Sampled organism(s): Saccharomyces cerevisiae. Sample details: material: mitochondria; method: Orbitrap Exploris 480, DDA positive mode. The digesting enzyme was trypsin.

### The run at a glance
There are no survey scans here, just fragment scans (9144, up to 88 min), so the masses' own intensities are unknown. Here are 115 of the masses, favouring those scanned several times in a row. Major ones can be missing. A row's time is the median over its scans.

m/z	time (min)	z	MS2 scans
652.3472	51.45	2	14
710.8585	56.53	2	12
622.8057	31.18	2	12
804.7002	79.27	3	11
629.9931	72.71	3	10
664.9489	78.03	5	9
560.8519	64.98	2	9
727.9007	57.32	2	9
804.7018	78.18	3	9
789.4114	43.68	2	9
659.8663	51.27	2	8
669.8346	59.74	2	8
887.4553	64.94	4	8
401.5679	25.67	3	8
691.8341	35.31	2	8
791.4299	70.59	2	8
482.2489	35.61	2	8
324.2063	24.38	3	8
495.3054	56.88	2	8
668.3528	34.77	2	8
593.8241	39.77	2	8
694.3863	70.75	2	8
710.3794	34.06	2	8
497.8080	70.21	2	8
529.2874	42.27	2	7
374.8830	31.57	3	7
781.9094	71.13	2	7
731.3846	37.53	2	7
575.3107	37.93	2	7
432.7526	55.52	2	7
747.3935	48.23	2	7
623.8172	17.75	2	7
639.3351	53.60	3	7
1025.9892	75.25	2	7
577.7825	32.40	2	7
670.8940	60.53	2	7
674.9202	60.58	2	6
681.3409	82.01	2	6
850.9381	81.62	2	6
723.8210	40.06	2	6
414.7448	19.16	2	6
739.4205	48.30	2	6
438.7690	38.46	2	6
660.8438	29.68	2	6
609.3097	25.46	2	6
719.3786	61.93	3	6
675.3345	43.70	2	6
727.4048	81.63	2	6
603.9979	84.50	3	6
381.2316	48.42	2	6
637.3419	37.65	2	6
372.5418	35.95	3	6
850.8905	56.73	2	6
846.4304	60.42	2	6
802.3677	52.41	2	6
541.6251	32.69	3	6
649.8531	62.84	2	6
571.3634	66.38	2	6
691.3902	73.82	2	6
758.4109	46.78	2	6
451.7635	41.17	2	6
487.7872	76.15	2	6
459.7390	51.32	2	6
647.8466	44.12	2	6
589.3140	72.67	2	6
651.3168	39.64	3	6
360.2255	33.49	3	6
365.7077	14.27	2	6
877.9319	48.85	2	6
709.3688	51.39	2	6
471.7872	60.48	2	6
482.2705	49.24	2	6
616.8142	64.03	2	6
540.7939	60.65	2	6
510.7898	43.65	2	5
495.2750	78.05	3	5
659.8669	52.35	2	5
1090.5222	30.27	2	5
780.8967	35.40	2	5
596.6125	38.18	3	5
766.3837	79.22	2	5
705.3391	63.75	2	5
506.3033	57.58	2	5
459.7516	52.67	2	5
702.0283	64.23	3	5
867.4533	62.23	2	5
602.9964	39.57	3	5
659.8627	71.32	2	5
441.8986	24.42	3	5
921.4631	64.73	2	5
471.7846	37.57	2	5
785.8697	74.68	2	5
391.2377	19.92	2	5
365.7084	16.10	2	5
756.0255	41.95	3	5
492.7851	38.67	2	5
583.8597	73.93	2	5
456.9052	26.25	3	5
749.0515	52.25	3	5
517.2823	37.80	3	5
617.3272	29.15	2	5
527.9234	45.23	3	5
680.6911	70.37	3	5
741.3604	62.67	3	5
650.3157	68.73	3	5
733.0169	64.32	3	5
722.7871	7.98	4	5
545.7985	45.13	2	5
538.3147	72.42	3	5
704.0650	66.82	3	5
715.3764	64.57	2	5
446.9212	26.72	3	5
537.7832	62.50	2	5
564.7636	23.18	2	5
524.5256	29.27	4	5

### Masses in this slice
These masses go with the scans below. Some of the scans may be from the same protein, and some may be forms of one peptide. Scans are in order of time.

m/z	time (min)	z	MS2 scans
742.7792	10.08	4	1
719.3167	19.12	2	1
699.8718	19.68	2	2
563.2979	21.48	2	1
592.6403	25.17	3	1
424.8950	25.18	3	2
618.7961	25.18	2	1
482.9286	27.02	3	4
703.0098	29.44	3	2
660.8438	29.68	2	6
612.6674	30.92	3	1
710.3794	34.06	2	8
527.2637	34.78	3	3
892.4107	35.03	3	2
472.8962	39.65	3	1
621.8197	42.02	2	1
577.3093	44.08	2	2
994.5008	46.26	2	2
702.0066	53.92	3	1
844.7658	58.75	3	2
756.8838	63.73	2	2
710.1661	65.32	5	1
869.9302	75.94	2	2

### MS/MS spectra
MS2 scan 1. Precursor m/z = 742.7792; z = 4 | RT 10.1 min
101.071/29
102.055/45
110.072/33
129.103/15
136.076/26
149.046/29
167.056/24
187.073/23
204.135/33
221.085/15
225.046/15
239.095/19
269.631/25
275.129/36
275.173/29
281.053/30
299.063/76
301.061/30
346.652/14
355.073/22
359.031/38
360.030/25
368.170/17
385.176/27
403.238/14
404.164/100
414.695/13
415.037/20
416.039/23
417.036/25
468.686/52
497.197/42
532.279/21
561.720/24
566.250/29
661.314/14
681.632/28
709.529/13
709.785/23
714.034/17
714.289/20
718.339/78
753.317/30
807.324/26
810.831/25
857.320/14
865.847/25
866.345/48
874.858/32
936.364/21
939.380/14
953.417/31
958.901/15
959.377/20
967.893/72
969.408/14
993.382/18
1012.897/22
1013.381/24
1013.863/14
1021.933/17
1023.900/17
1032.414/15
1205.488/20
Candidates: unassigned

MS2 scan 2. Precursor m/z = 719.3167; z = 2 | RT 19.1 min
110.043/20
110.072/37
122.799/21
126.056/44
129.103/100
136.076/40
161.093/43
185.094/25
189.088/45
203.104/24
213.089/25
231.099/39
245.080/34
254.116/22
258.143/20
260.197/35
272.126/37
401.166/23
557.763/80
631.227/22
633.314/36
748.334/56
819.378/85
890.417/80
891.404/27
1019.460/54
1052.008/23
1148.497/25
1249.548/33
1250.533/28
Candidates:
* TSTEEAADEDEKI (confident)
Peak annotations: y(7) (819.378), y(8) (890.417), y(6) (748.334), y(9) (1019.460), b(2) (189.088), a(2) (161.093), int TE (231.099), b(3)-H2O (272.126), y(5) (633.314), y(2) (260.197), int DE (245.080), y(11) (1249.548), y(10) (1148.497), int TE-H2O (213.089), int TE-CO (203.104), b(4)-H2O (401.166)

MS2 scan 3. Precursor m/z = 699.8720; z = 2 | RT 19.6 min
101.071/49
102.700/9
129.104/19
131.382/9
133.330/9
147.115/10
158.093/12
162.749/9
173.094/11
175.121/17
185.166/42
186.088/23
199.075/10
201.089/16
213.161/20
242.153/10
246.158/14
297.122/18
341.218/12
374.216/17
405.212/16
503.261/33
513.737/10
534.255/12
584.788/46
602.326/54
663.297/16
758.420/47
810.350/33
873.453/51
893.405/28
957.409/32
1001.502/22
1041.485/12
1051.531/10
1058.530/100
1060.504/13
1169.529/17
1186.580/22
Candidates:
* VLQGQDGVVEQAR (confident)
Peak annotations: y(10) (1058.530), y(5) (602.326), y(8) (873.453), imm(Q) (101.071), y(7) (758.420), y(11)-H2O 2+ (584.788), a(2) (185.166), y(4) (503.261), int QG (186.088), y(9) (1001.502), y(11) (1186.580), b(2) (213.161), y(1) (175.121), y(3) (374.216), y(2) (246.158), y(1)-NH3 (158.093), b(3) (341.218), y(10)-NH3 (1041.485), int LQ (242.153)

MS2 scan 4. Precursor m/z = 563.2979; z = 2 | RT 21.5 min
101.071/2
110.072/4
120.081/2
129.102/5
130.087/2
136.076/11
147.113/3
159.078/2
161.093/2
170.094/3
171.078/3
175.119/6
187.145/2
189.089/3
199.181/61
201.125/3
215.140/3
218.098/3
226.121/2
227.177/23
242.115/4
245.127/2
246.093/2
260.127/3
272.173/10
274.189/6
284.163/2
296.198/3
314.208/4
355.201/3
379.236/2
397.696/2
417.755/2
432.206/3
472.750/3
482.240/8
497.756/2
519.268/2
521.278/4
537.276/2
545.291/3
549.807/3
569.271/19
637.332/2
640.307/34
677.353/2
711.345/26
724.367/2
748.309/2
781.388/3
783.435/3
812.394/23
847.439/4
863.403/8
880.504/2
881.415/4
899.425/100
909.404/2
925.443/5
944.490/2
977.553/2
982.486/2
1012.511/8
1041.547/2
Candidates:
* LLSTAASGYSR (confident)
Peak annotations: y(9) (899.425), a(2) (199.181), y(6) (640.307), y(7) (711.345), b(2) (227.177), y(8) (812.394), y(5) (569.271), imm(Y) (136.076), y(10) (1012.511), y(4) (482.240), y(1) (175.119), b(3) (314.208), int STA-H2O (242.115), y(9)-H2O (881.415), int LS (201.125), int ST-H2O (171.078), int ST (189.089), b(3)-H2O (296.198), int STA (260.127), int AS (159.078), int ST-CO (161.093), y(8)-H2O 2+ (397.696), y(10)-H2O 2+ (497.756), y(2)-NH3 (245.127)

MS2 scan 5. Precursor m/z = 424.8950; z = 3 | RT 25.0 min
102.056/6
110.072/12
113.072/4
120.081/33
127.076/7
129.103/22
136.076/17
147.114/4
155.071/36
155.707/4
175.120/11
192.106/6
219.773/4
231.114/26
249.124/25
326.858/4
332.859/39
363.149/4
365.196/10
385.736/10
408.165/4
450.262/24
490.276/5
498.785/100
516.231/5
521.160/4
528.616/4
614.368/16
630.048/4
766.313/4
Candidates: unknown

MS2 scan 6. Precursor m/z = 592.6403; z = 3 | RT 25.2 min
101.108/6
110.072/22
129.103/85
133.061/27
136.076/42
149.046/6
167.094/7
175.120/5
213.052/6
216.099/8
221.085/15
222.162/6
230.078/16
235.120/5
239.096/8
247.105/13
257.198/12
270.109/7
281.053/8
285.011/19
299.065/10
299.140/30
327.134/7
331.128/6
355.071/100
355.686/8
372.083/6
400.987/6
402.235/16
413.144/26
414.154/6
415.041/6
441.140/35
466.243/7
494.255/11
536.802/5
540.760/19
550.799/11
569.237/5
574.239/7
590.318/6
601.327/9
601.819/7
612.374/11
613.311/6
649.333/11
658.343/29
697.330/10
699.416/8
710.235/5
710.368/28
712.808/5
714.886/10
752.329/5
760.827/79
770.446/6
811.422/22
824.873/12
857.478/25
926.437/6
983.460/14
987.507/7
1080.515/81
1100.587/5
Candidates:
* LKHEHLNDITNLTNN (confident)
Peak annotations: b(11) 2+ (658.343), y(1) (133.061), imm(H) (110.072), y(2)-NH3 (230.078), y(2) (247.105), b(8) 2+ (494.255), b(9) 2+ (550.799), b(11)-H2O 2+ (649.333), b(12) 2+ (714.886), b(10) 2+ (601.327), b(8) (987.507), imm(K) (101.108), y(3)-NH3 (331.128), b(9) (1100.587)

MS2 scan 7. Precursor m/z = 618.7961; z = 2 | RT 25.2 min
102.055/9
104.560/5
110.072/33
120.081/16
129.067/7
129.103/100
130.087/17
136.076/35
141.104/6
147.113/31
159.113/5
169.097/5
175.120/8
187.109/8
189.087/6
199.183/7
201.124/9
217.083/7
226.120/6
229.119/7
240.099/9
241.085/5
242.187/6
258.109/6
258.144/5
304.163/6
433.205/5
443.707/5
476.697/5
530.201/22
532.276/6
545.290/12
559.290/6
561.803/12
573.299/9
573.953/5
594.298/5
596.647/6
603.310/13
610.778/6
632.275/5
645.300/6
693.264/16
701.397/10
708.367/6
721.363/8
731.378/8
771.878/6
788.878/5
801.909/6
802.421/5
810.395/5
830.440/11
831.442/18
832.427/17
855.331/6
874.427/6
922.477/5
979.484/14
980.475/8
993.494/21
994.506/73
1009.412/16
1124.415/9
Candidates:
* EQFTQAVEER (confident)
Peak annotations: y(7) (832.427), imm(F) (120.081), y(8) (979.484), y(5) (603.310), a(1) (102.055), b(2)-H2O (240.099), y(1) (175.120), y(6) (731.378), y(4) (532.276), b(2) (258.109), y(2) (304.163), b(2)-NH3 (241.085), y(3) (433.205)

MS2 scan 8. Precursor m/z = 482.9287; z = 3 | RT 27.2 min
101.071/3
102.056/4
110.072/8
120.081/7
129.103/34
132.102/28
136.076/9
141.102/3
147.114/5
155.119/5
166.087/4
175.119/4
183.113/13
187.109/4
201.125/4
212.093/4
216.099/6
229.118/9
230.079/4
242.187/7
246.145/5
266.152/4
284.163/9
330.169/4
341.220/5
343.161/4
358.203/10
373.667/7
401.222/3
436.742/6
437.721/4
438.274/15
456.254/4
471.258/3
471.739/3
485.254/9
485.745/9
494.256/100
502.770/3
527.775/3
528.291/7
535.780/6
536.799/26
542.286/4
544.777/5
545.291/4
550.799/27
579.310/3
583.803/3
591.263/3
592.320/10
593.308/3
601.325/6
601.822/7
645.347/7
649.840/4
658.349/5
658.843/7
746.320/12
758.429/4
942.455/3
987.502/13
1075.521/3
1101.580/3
Against scan 6, the neutral mass is about 329.13 Da lighter. The peaks in common include that scan's b(8), b(8) 2+, b(9) 2+, b(10) 2+ and b(11) 2+.
Candidates:
* LKHEHLNDITNL (confident)
Peak annotations: b(8) 2+ (494.256), y(1) (132.102), b(9) 2+ (550.799), b(8) (987.502), b(10)-H2O 2+ (592.320), b(8)-H2O 2+ (485.254), y(2)-NH3 (229.118), b(8)-NH3 2+ (485.745), imm(H) (110.072), b(2) (242.187), b(10) 2+ iso1 (601.822), b(5) (645.347), y(11)-NH3 2+ (658.843), b(7) 2+ (436.742), int TN (216.099), b(10) 2+ (601.325), b(11) 2+ (658.349), y(2) (246.145), y(3)-NH3 (330.169), b(6) (758.429), imm(E) (102.056), int LND (343.161), b(11)-NH3 2+ (649.840), int ND (230.079), b(9)-NH3 2+ (542.286)

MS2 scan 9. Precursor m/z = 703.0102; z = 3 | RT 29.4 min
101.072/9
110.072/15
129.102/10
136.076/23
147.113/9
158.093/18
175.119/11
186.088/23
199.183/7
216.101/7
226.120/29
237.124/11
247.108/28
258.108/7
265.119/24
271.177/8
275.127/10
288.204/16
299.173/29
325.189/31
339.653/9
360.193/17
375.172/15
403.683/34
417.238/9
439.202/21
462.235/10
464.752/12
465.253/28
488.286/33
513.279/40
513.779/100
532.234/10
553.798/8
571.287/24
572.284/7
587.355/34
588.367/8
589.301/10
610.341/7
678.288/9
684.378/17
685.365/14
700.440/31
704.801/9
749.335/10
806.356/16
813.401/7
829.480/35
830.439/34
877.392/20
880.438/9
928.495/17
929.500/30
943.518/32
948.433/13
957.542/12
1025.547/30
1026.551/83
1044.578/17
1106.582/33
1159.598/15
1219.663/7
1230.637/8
Candidates:
* HHTSTNAGAADSQELVAEIR (confident)
Peak annotations: y(9)-H2O 2+ (513.779), y(9)-H2O (1026.551), y(7) (829.480), y(5) (587.355), b(8) 2+ (403.683), y(4) (488.286), y(6) (700.440), int NA (186.088), b(9) 2+ (439.202), b(9) (877.392), y(1)-NH3 (158.093), y(9) (1044.578), b(8) (806.356), y(2) (288.204), imm(H) (110.072), b(7) 2+ (375.172), y(10) (1159.598), b(10) (948.433), y(8) (957.542), y(1) (175.119), b(7) (749.335), b(11) 2+ (532.234), b(2) (275.127), b(6) 2+ (339.653), imm(Q) (101.072), y(11) (1230.637), y(2)-NH3 (271.177), int QE (258.108), int TN (216.101)

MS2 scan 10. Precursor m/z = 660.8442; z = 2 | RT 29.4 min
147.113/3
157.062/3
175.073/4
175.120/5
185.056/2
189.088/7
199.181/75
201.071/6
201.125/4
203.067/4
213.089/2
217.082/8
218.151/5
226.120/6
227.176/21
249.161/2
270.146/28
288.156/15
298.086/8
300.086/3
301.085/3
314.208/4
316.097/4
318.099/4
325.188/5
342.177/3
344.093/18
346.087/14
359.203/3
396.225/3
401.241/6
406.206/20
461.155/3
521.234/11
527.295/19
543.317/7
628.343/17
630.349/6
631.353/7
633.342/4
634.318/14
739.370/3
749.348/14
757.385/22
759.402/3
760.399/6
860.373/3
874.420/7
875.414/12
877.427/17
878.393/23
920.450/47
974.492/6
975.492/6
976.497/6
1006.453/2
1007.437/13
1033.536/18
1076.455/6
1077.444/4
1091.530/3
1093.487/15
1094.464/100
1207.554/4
Candidates: unknown

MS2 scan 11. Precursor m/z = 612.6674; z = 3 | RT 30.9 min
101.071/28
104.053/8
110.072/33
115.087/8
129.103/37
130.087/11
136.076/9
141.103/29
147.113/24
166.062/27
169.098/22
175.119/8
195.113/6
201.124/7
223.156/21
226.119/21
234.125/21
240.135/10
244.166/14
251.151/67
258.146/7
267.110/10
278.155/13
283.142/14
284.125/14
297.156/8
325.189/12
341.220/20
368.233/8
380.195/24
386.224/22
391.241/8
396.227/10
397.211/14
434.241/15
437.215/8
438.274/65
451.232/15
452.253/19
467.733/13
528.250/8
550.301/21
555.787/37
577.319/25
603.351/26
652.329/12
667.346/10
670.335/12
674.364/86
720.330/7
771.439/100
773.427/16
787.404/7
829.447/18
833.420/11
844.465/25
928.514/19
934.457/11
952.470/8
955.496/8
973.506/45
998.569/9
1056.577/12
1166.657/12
Candidates:
* EKQFHPANLPASEVLR (probable)
Peak annotations: y(7) (771.439), imm(H) (110.072), imm(Q) (101.071), y(5) (603.351), y(7) 2+ (386.224), int PAN (283.142), b(8)-H2O 2+ (467.733), y(11) (1166.657), int NLP (325.189), b(5) (670.335), b(5)-H2O (652.329), b(8)-H2O (934.457), b(2)-H2O (240.135), int PANL (396.227), y(9) (998.569), b(8) (952.470), y(1) (175.119), b(2) (258.146)

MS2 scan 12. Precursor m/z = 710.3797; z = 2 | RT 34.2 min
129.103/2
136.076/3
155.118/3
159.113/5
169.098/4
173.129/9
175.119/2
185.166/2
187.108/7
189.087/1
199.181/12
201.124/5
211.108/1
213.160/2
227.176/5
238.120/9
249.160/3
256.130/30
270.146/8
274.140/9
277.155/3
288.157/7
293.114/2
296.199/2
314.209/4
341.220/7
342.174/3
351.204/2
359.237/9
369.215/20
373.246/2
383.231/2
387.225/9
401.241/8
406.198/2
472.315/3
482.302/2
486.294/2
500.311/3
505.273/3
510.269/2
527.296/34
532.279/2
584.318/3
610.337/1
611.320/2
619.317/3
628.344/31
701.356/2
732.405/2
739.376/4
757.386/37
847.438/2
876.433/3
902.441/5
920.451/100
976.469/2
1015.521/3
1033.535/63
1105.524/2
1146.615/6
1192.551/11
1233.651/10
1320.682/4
Candidates:
* VSSIIYETPAPSR (confident)
Peak annotations: y(8) (920.451), y(9) (1033.535), y(7) (757.386), y(5) (527.296), y(6) (628.344), b(3)-H2O (256.130), b(4)-H2O (369.215), int II-CO (199.181), y(11) (1233.651), b(4) (387.225), int SI-CO (173.129), b(3) (274.140), int SSII (401.241), int TPA (270.146), b(2) (187.108), int SSI (288.157), y(10) (1146.615), int SI (201.124), int II (227.176), y(8)-H2O (902.441), a(2) (159.113), y(12) (1320.682), b(2)-H2O (169.098), int SII (314.209), y(7)-H2O (739.376), y(3)-NH3 (342.174), y(9)-H2O (1015.521), int IY (277.155), imm(Y) (136.076), int IY-CO (249.160), a(5) (472.315), b(5) (500.311), y(1) (175.119), y(5)-NH3 (510.269), y(6)-NH3 (611.320), int YE (293.114), int SII-H2O (296.199), int IYE (406.198), b(5)-H2O (482.302), y(6)-H2O (610.337)

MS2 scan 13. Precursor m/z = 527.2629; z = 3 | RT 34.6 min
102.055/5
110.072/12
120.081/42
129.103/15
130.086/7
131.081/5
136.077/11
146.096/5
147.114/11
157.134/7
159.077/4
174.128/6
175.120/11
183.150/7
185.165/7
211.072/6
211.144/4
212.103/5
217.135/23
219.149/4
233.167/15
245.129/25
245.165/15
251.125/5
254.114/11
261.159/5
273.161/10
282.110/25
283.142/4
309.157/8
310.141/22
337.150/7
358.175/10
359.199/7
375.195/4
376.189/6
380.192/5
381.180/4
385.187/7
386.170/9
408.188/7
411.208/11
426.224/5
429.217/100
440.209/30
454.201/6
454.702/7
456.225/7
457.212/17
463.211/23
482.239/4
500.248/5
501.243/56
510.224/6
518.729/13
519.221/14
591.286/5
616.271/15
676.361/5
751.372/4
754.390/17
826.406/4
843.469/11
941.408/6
Candidates:
* FLIHNEPIDPNDR (probable)
Peak annotations: y(4) (501.243), imm(F) (120.081), b(6) (754.390), a(2) (233.167), y(5) (616.271), imm(H) (110.072), y(1) (175.120), y(4) 2+ (251.125), b(7) 2+ (426.224), b(2) (261.159), imm(E) (102.055), y(7) (826.406)

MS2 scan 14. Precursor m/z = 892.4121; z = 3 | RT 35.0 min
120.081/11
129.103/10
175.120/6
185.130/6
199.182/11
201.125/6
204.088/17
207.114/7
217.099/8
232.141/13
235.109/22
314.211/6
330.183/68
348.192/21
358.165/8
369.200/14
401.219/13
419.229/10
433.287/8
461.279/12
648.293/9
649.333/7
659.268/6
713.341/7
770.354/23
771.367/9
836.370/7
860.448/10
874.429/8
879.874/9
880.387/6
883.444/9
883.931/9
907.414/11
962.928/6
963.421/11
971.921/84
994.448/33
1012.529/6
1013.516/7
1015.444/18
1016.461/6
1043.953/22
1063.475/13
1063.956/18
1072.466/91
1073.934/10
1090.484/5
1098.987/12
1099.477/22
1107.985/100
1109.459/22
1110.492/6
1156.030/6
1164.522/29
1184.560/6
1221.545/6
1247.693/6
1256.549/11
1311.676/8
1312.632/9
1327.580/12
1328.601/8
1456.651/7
Candidates:
* FSIIAGGSPSSSQEAFDSHGNTEHGR (probable)
Peak annotations: y(22) 2+ (1107.985), y(21) 2+ (1072.466), y(18) 2+ (971.921), b(3)-H2O (330.183), y(9) (994.448), y(23) 2+ (1164.522), y(7) (770.354), y(10) (1109.459), b(2) (235.109), y(22)-NH3 2+ (1099.477), y(20) 2+ (1043.953), b(3) (348.192), y(19) 2+ (1015.444), y(21)-NH3 2+ (1063.956), y(3) (369.200), y(2) (232.141), y(12) (1327.580), y(22)-H2O 2+ (1098.987), b(4) (461.279), imm(F) (120.081), y(18)-NH3 2+ (963.421), y(11) (1256.549), y(8) (907.414), y(16) 2+ (879.874), b(2)-H2O (217.099), y(15) 2+ (836.370), a(2) (207.114), y(6) (713.341), int SII (314.211), int SI (201.125), y(18)-H2O 2+ (962.928), y(1) (175.120), int IA (185.130)

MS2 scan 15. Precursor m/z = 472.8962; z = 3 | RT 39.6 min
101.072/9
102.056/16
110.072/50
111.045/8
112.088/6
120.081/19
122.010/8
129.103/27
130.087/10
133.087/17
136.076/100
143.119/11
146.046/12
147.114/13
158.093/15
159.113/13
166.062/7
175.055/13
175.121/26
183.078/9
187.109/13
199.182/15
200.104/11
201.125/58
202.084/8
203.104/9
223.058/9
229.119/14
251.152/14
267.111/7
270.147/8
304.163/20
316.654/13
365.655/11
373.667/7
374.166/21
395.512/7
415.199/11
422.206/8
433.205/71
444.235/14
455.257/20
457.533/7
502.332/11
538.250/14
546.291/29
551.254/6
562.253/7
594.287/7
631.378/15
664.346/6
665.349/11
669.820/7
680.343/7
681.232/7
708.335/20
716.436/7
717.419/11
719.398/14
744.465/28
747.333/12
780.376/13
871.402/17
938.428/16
Candidates:
* DLIHDNYIEER (confident)
Peak annotations: imm(Y) (136.076), y(3) (433.205), a(2) (201.125), imm(H) (110.072), y(4) (546.291), y(1) (175.121), b(6) (708.335), y(2) (304.163), b(7) (871.402), y(7) (938.428), imm(E) (102.056), y(1)-NH3 (158.093), b(2) (229.119), int IH (251.152), y(8) 2+ (538.250), y(3)-H2O (415.199), b(5) (594.287), a(6) (680.343), imm(R-NH3) (112.088)

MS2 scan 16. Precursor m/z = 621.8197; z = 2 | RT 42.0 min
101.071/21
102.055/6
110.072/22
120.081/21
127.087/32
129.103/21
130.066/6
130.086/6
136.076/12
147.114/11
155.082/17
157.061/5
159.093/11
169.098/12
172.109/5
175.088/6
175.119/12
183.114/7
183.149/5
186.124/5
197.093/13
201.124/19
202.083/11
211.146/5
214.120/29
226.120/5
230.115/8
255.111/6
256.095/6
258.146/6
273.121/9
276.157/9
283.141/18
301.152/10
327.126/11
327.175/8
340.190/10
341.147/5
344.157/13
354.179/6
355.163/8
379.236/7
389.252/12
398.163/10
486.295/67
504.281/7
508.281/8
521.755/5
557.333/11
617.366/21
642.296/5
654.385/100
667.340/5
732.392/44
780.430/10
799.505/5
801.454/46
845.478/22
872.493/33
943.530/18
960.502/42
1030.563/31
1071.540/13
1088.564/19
Candidates:
* GPQDIDLDTIR (confident)
Peak annotations: y(6) (732.392), y(8) (960.502), a(2) (127.087), y(7) (845.478), y(5) (617.366), imm(Q) (101.071), y(9) (1088.564), b(3) (283.141), b(2) (155.082), y(9)-NH3 (1071.540), y(3) (389.252), y(1) (175.119), b(4) (398.163), y(4) (504.281), int PQD (341.147)

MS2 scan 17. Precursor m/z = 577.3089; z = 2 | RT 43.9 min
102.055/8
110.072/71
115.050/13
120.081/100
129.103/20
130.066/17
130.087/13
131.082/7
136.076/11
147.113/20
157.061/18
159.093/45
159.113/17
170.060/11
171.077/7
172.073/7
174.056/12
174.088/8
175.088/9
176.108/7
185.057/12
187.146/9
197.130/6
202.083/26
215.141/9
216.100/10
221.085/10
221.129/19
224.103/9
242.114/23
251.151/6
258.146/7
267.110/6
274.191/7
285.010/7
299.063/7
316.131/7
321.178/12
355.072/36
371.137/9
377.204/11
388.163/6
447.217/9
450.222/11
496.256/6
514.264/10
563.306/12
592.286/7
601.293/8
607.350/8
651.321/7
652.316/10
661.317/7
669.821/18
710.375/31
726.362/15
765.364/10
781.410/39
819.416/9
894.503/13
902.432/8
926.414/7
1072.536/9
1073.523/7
Candidates:
* RLSAYLESSK (probable)
Peak annotations: y(1) (147.113), y(1)-H2O (129.103), y(1)-NH3 (130.087), y(5) (563.306), y(3) (321.178), imm(Y) (136.076), y(4) (450.222), imm(E) (102.055)

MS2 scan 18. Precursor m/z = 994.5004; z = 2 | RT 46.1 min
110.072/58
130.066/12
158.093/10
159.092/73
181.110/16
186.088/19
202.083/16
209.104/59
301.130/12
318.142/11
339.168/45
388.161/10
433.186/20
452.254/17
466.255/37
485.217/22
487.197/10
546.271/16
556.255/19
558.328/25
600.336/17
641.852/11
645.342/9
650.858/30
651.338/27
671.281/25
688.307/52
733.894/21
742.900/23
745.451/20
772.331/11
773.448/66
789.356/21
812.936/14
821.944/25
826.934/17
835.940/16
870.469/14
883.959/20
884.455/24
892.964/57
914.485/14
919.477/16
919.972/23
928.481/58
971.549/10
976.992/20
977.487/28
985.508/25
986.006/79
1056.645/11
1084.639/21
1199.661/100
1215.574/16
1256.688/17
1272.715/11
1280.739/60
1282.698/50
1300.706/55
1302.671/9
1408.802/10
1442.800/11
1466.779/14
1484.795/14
Candidates:
* HATRPPLPTLDTPSWNAN (confident)
Peak annotations: b(11) (1199.661), precursor-NH3 2+ (986.006), imm(W) (159.092), b(7) (773.448), b(2) (209.104), imm(H) (110.072), b(17) 2+ (928.481), b(16) 2+ (892.964), b(12) (1300.706), y(6) (688.307), b(12)-H2O (1282.698), b(4) (466.255), b(12) 2+ (650.858), y(6)-NH3 (671.281), precursor-H2O 2+ (985.508), b(16)-NH3 2+ (884.455), b(14) 2+ (742.900), b(17)-NH3 2+ (919.972), int PSWN (485.217), b(14)-H2O 2+ (733.894), b(10) (1084.639), y(7) (789.356), a(7) (745.451), b(16)-H2O 2+ (883.959), int PSWNA (556.255), y(2)-H2O (186.088), b(11) 2+ (600.336), b(15)-H2O 2+ (826.934), b(17)-H2O 2+ (919.477), b(15) 2+ (835.940), a(2) (181.110), y(11) (1215.574), b(14) (1484.795), b(14)-H2O (1466.779), int WN (301.130), b(12)-H2O 2+ (641.852), y(3) (318.142), a(12) (1272.715), y(7)-NH3 (772.331), a(10) (1056.645), y(4)-NH3 (487.197), b(9) (971.549), int SWN (388.161)

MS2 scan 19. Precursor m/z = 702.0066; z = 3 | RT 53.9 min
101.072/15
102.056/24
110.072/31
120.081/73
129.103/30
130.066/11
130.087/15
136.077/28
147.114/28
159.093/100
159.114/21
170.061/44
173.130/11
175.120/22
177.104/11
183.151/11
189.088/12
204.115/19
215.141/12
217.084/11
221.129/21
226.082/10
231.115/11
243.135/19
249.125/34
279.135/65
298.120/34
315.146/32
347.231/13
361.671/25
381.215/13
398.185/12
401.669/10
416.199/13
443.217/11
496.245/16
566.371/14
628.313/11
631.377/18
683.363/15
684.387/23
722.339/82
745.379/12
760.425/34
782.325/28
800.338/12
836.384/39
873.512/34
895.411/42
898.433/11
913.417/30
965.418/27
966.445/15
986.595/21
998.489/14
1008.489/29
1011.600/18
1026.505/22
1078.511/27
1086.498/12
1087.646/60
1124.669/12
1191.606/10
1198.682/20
Candidates:
* EFNTGHNLLLENPEDSFK (confident)
Peak annotations: y(6) (722.339), imm(F) (120.081), b(8)-H2O (895.411), y(7) (836.384), a(2) (249.125), imm(H) (110.072), b(8) (913.417), y(1)-H2O (129.103), b(9)-H2O (1008.489), b(7)-H2O (782.325), y(1) (147.114), y(8) (965.418), y(9) (1078.511), y(6) 2+ (361.671), a(1) (102.056), b(9) (1026.505), y(4) (496.245), y(1)-NH3 (130.087), y(3) (381.215), b(7) (800.338), y(10) (1191.606)

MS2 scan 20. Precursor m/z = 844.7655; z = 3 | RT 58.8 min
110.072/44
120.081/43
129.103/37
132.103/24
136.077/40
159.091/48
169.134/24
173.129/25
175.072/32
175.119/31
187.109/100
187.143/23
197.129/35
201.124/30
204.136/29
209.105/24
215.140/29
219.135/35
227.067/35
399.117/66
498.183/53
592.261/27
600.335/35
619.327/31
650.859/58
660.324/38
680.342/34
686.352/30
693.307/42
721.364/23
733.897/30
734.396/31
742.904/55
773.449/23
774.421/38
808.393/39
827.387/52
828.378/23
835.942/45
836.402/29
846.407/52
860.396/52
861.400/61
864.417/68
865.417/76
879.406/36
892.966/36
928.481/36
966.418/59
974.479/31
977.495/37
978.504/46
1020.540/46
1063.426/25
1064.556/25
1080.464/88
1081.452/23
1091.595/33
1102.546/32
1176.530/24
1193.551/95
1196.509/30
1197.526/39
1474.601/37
Against scan 18, the neutral mass is about 544.29 Da heavier. Shared peaks include scan 18's b(2), b(7), b(11) 2+, b(12) 2+, b(14) 2+, b(15) 2+, b(16) 2+ and b(17) 2+.
Candidates:
* HATRPPLPTLDTPSWNANSAVSSI (probable)
Peak annotations: b(12) 2+ (650.859), b(14) 2+ (742.904), imm(W) (159.091), b(15) 2+ (835.942), imm(H) (110.072), y(7)-NH3 (660.324), b(17) 2+ (928.481), b(16) 2+ (892.966), y(2) (219.135), b(11) 2+ (600.335), b(14)-NH3 2+ (734.396), b(14)-H2O 2+ (733.897), y(2)-H2O (201.124), b(2) (209.105), y(1) (132.103), b(7) (773.449)

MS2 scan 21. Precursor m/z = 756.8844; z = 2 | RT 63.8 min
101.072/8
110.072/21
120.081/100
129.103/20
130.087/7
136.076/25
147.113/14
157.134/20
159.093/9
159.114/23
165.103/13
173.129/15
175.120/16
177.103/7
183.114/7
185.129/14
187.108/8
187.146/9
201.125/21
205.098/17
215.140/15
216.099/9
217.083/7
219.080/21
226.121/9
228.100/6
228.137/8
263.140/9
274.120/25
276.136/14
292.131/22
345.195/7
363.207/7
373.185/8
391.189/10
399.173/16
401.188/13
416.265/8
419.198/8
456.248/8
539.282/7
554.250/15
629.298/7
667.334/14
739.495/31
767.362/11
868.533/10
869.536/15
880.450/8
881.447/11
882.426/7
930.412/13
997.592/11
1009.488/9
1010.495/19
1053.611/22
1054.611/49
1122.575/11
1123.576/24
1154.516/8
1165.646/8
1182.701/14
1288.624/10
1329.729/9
Candidates:
* FGSVLENVIYDEK (confident)
Peak annotations: imm(F) (120.081), b(3)-H2O (274.120), imm(Y) (136.076), b(3) (292.131), y(1)-H2O (129.103), b(2) (205.098), y(4) (554.250), y(5) (667.334), y(1) (147.113), b(10) (1122.575), y(3) (391.189), y(8) (1009.488), b(4)-H2O (373.185), y(7) (880.450), int VLEN (456.248), y(1)-NH3 (130.087), a(2) (177.103)

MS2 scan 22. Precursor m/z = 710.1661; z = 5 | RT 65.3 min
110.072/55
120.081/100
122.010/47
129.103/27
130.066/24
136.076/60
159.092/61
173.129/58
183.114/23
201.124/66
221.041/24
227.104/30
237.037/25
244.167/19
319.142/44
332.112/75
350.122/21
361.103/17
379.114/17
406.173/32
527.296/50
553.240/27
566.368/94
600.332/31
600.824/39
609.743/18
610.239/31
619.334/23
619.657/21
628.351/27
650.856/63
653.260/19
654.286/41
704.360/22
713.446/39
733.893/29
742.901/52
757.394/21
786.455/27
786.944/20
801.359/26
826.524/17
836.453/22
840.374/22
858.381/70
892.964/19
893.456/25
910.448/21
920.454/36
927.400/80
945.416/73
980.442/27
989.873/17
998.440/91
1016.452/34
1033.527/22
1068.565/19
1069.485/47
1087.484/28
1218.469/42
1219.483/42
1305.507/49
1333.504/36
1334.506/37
Compared with scan 20, this peptide measures about 1014.52 Da heavier. The peaks in common include that scan's b(11) 2+, b(12) 2+, b(14) 2+ and b(16) 2+.
Candidates:
* HATRPPLPTLDTPSWNANSAVSSIIYETPAPSR (probable)
Peak annotations: b(12) 2+ (650.856), imm(W) (159.092), imm(Y) (136.076), imm(H) (110.072), b(14) 2+ (742.901), y(5) (527.296), y(8) (920.454), b(11) 2+ (600.332), b(14)-H2O 2+ (733.893), y(6) (628.351), b(17) 3+ (619.334), y(9) (1033.527), y(7) (757.394), b(16) 2+ (892.964)

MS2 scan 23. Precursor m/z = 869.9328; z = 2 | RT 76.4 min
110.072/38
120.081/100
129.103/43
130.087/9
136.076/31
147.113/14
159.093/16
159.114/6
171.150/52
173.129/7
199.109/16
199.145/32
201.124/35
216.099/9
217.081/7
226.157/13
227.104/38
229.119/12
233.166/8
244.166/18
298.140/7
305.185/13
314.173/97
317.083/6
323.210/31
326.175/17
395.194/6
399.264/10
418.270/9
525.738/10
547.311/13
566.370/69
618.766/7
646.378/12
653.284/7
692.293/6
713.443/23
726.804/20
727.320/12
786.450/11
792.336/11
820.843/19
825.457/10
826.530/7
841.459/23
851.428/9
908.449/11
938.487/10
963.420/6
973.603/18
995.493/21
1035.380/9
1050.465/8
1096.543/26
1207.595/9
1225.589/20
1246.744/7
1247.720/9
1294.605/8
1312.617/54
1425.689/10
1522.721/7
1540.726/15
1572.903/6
Candidates:
* VVDISETSC[Methylthio]IVELSAK (confident)
Peak annotations: b(3) (314.173), y(12) (1312.617), a(2) (171.150), y(1)-H2O (129.103), y(2)-NH3 (201.124), b(2) (199.145), y(10) (1096.543), y(9) (995.493), y(11) (1225.589), y(14) (1540.726), y(1) (147.113), y(3) (305.185), y(5) (547.311), y(6) (646.378), y(8) (908.449), y(13) (1425.689), y(1)-NH3 (130.087), y(4) (418.270), y(12)-H2O (1294.605), y(14)-H2O (1522.721)

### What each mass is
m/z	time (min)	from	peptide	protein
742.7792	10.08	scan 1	unlabelled	-
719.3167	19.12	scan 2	TSTEEAADEDEKI	ILV6
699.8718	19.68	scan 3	VLQGQDGVVEQAR	ILV6
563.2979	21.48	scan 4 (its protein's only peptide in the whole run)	LLSTAASGYSR	MRPL39 (rests on one peptide)
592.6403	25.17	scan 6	LKHEHLNDITNLTNN	ILV6
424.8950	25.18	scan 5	unlabelled	-
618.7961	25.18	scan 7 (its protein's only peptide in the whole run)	EQFTQAVEER	KIN3 (rests on one peptide)
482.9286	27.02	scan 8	LKHEHLNDITNL	ILV6
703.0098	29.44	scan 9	HHTSTNAGAADSQELVAEIR	ILV6
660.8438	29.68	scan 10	unlabelled	-
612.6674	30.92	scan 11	EKQFHPANLPASEVLR	ILV6
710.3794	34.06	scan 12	VSSIIYETPAPSR	ILV6
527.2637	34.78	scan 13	FLIHNEPIDPNDR	FAA3
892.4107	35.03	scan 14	FSIIAGGSPSSSQEAFDSHGNTEHGR	ZRC1
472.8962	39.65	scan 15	DLIHDNYIEER	ROT2
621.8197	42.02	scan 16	GPQDIDLDTIR	MGR1
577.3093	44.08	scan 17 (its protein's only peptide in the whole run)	RLSAYLESSK	TGL1 (rests on one peptide)
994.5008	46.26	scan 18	HATRPPLPTLDTPSWNAN	ILV6
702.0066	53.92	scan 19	EFNTGHNLLLENPEDSFK	EAT1
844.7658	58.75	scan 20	HATRPPLPTLDTPSWNANSAVSSI	ILV6
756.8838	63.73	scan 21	FGSVLENVIYDEK	PCK1
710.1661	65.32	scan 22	HATRPPLPTLDTPSWNANSAVSSIIYETPAPSR	ILV6
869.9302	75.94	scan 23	VVDISETSC[Methylthio]IVELSAK	ILV6

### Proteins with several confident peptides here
- Scans 2, 3, 6, 8, 9, 11, 12, 18, 20, 22 and 23: 11 peptides of Acetolactate synthase small subunit, mitochondrial (ILV6, P25605). These scans cover residues 40-72, 124-136, 181-231, 236-251 and 285-297 of its 309 residues.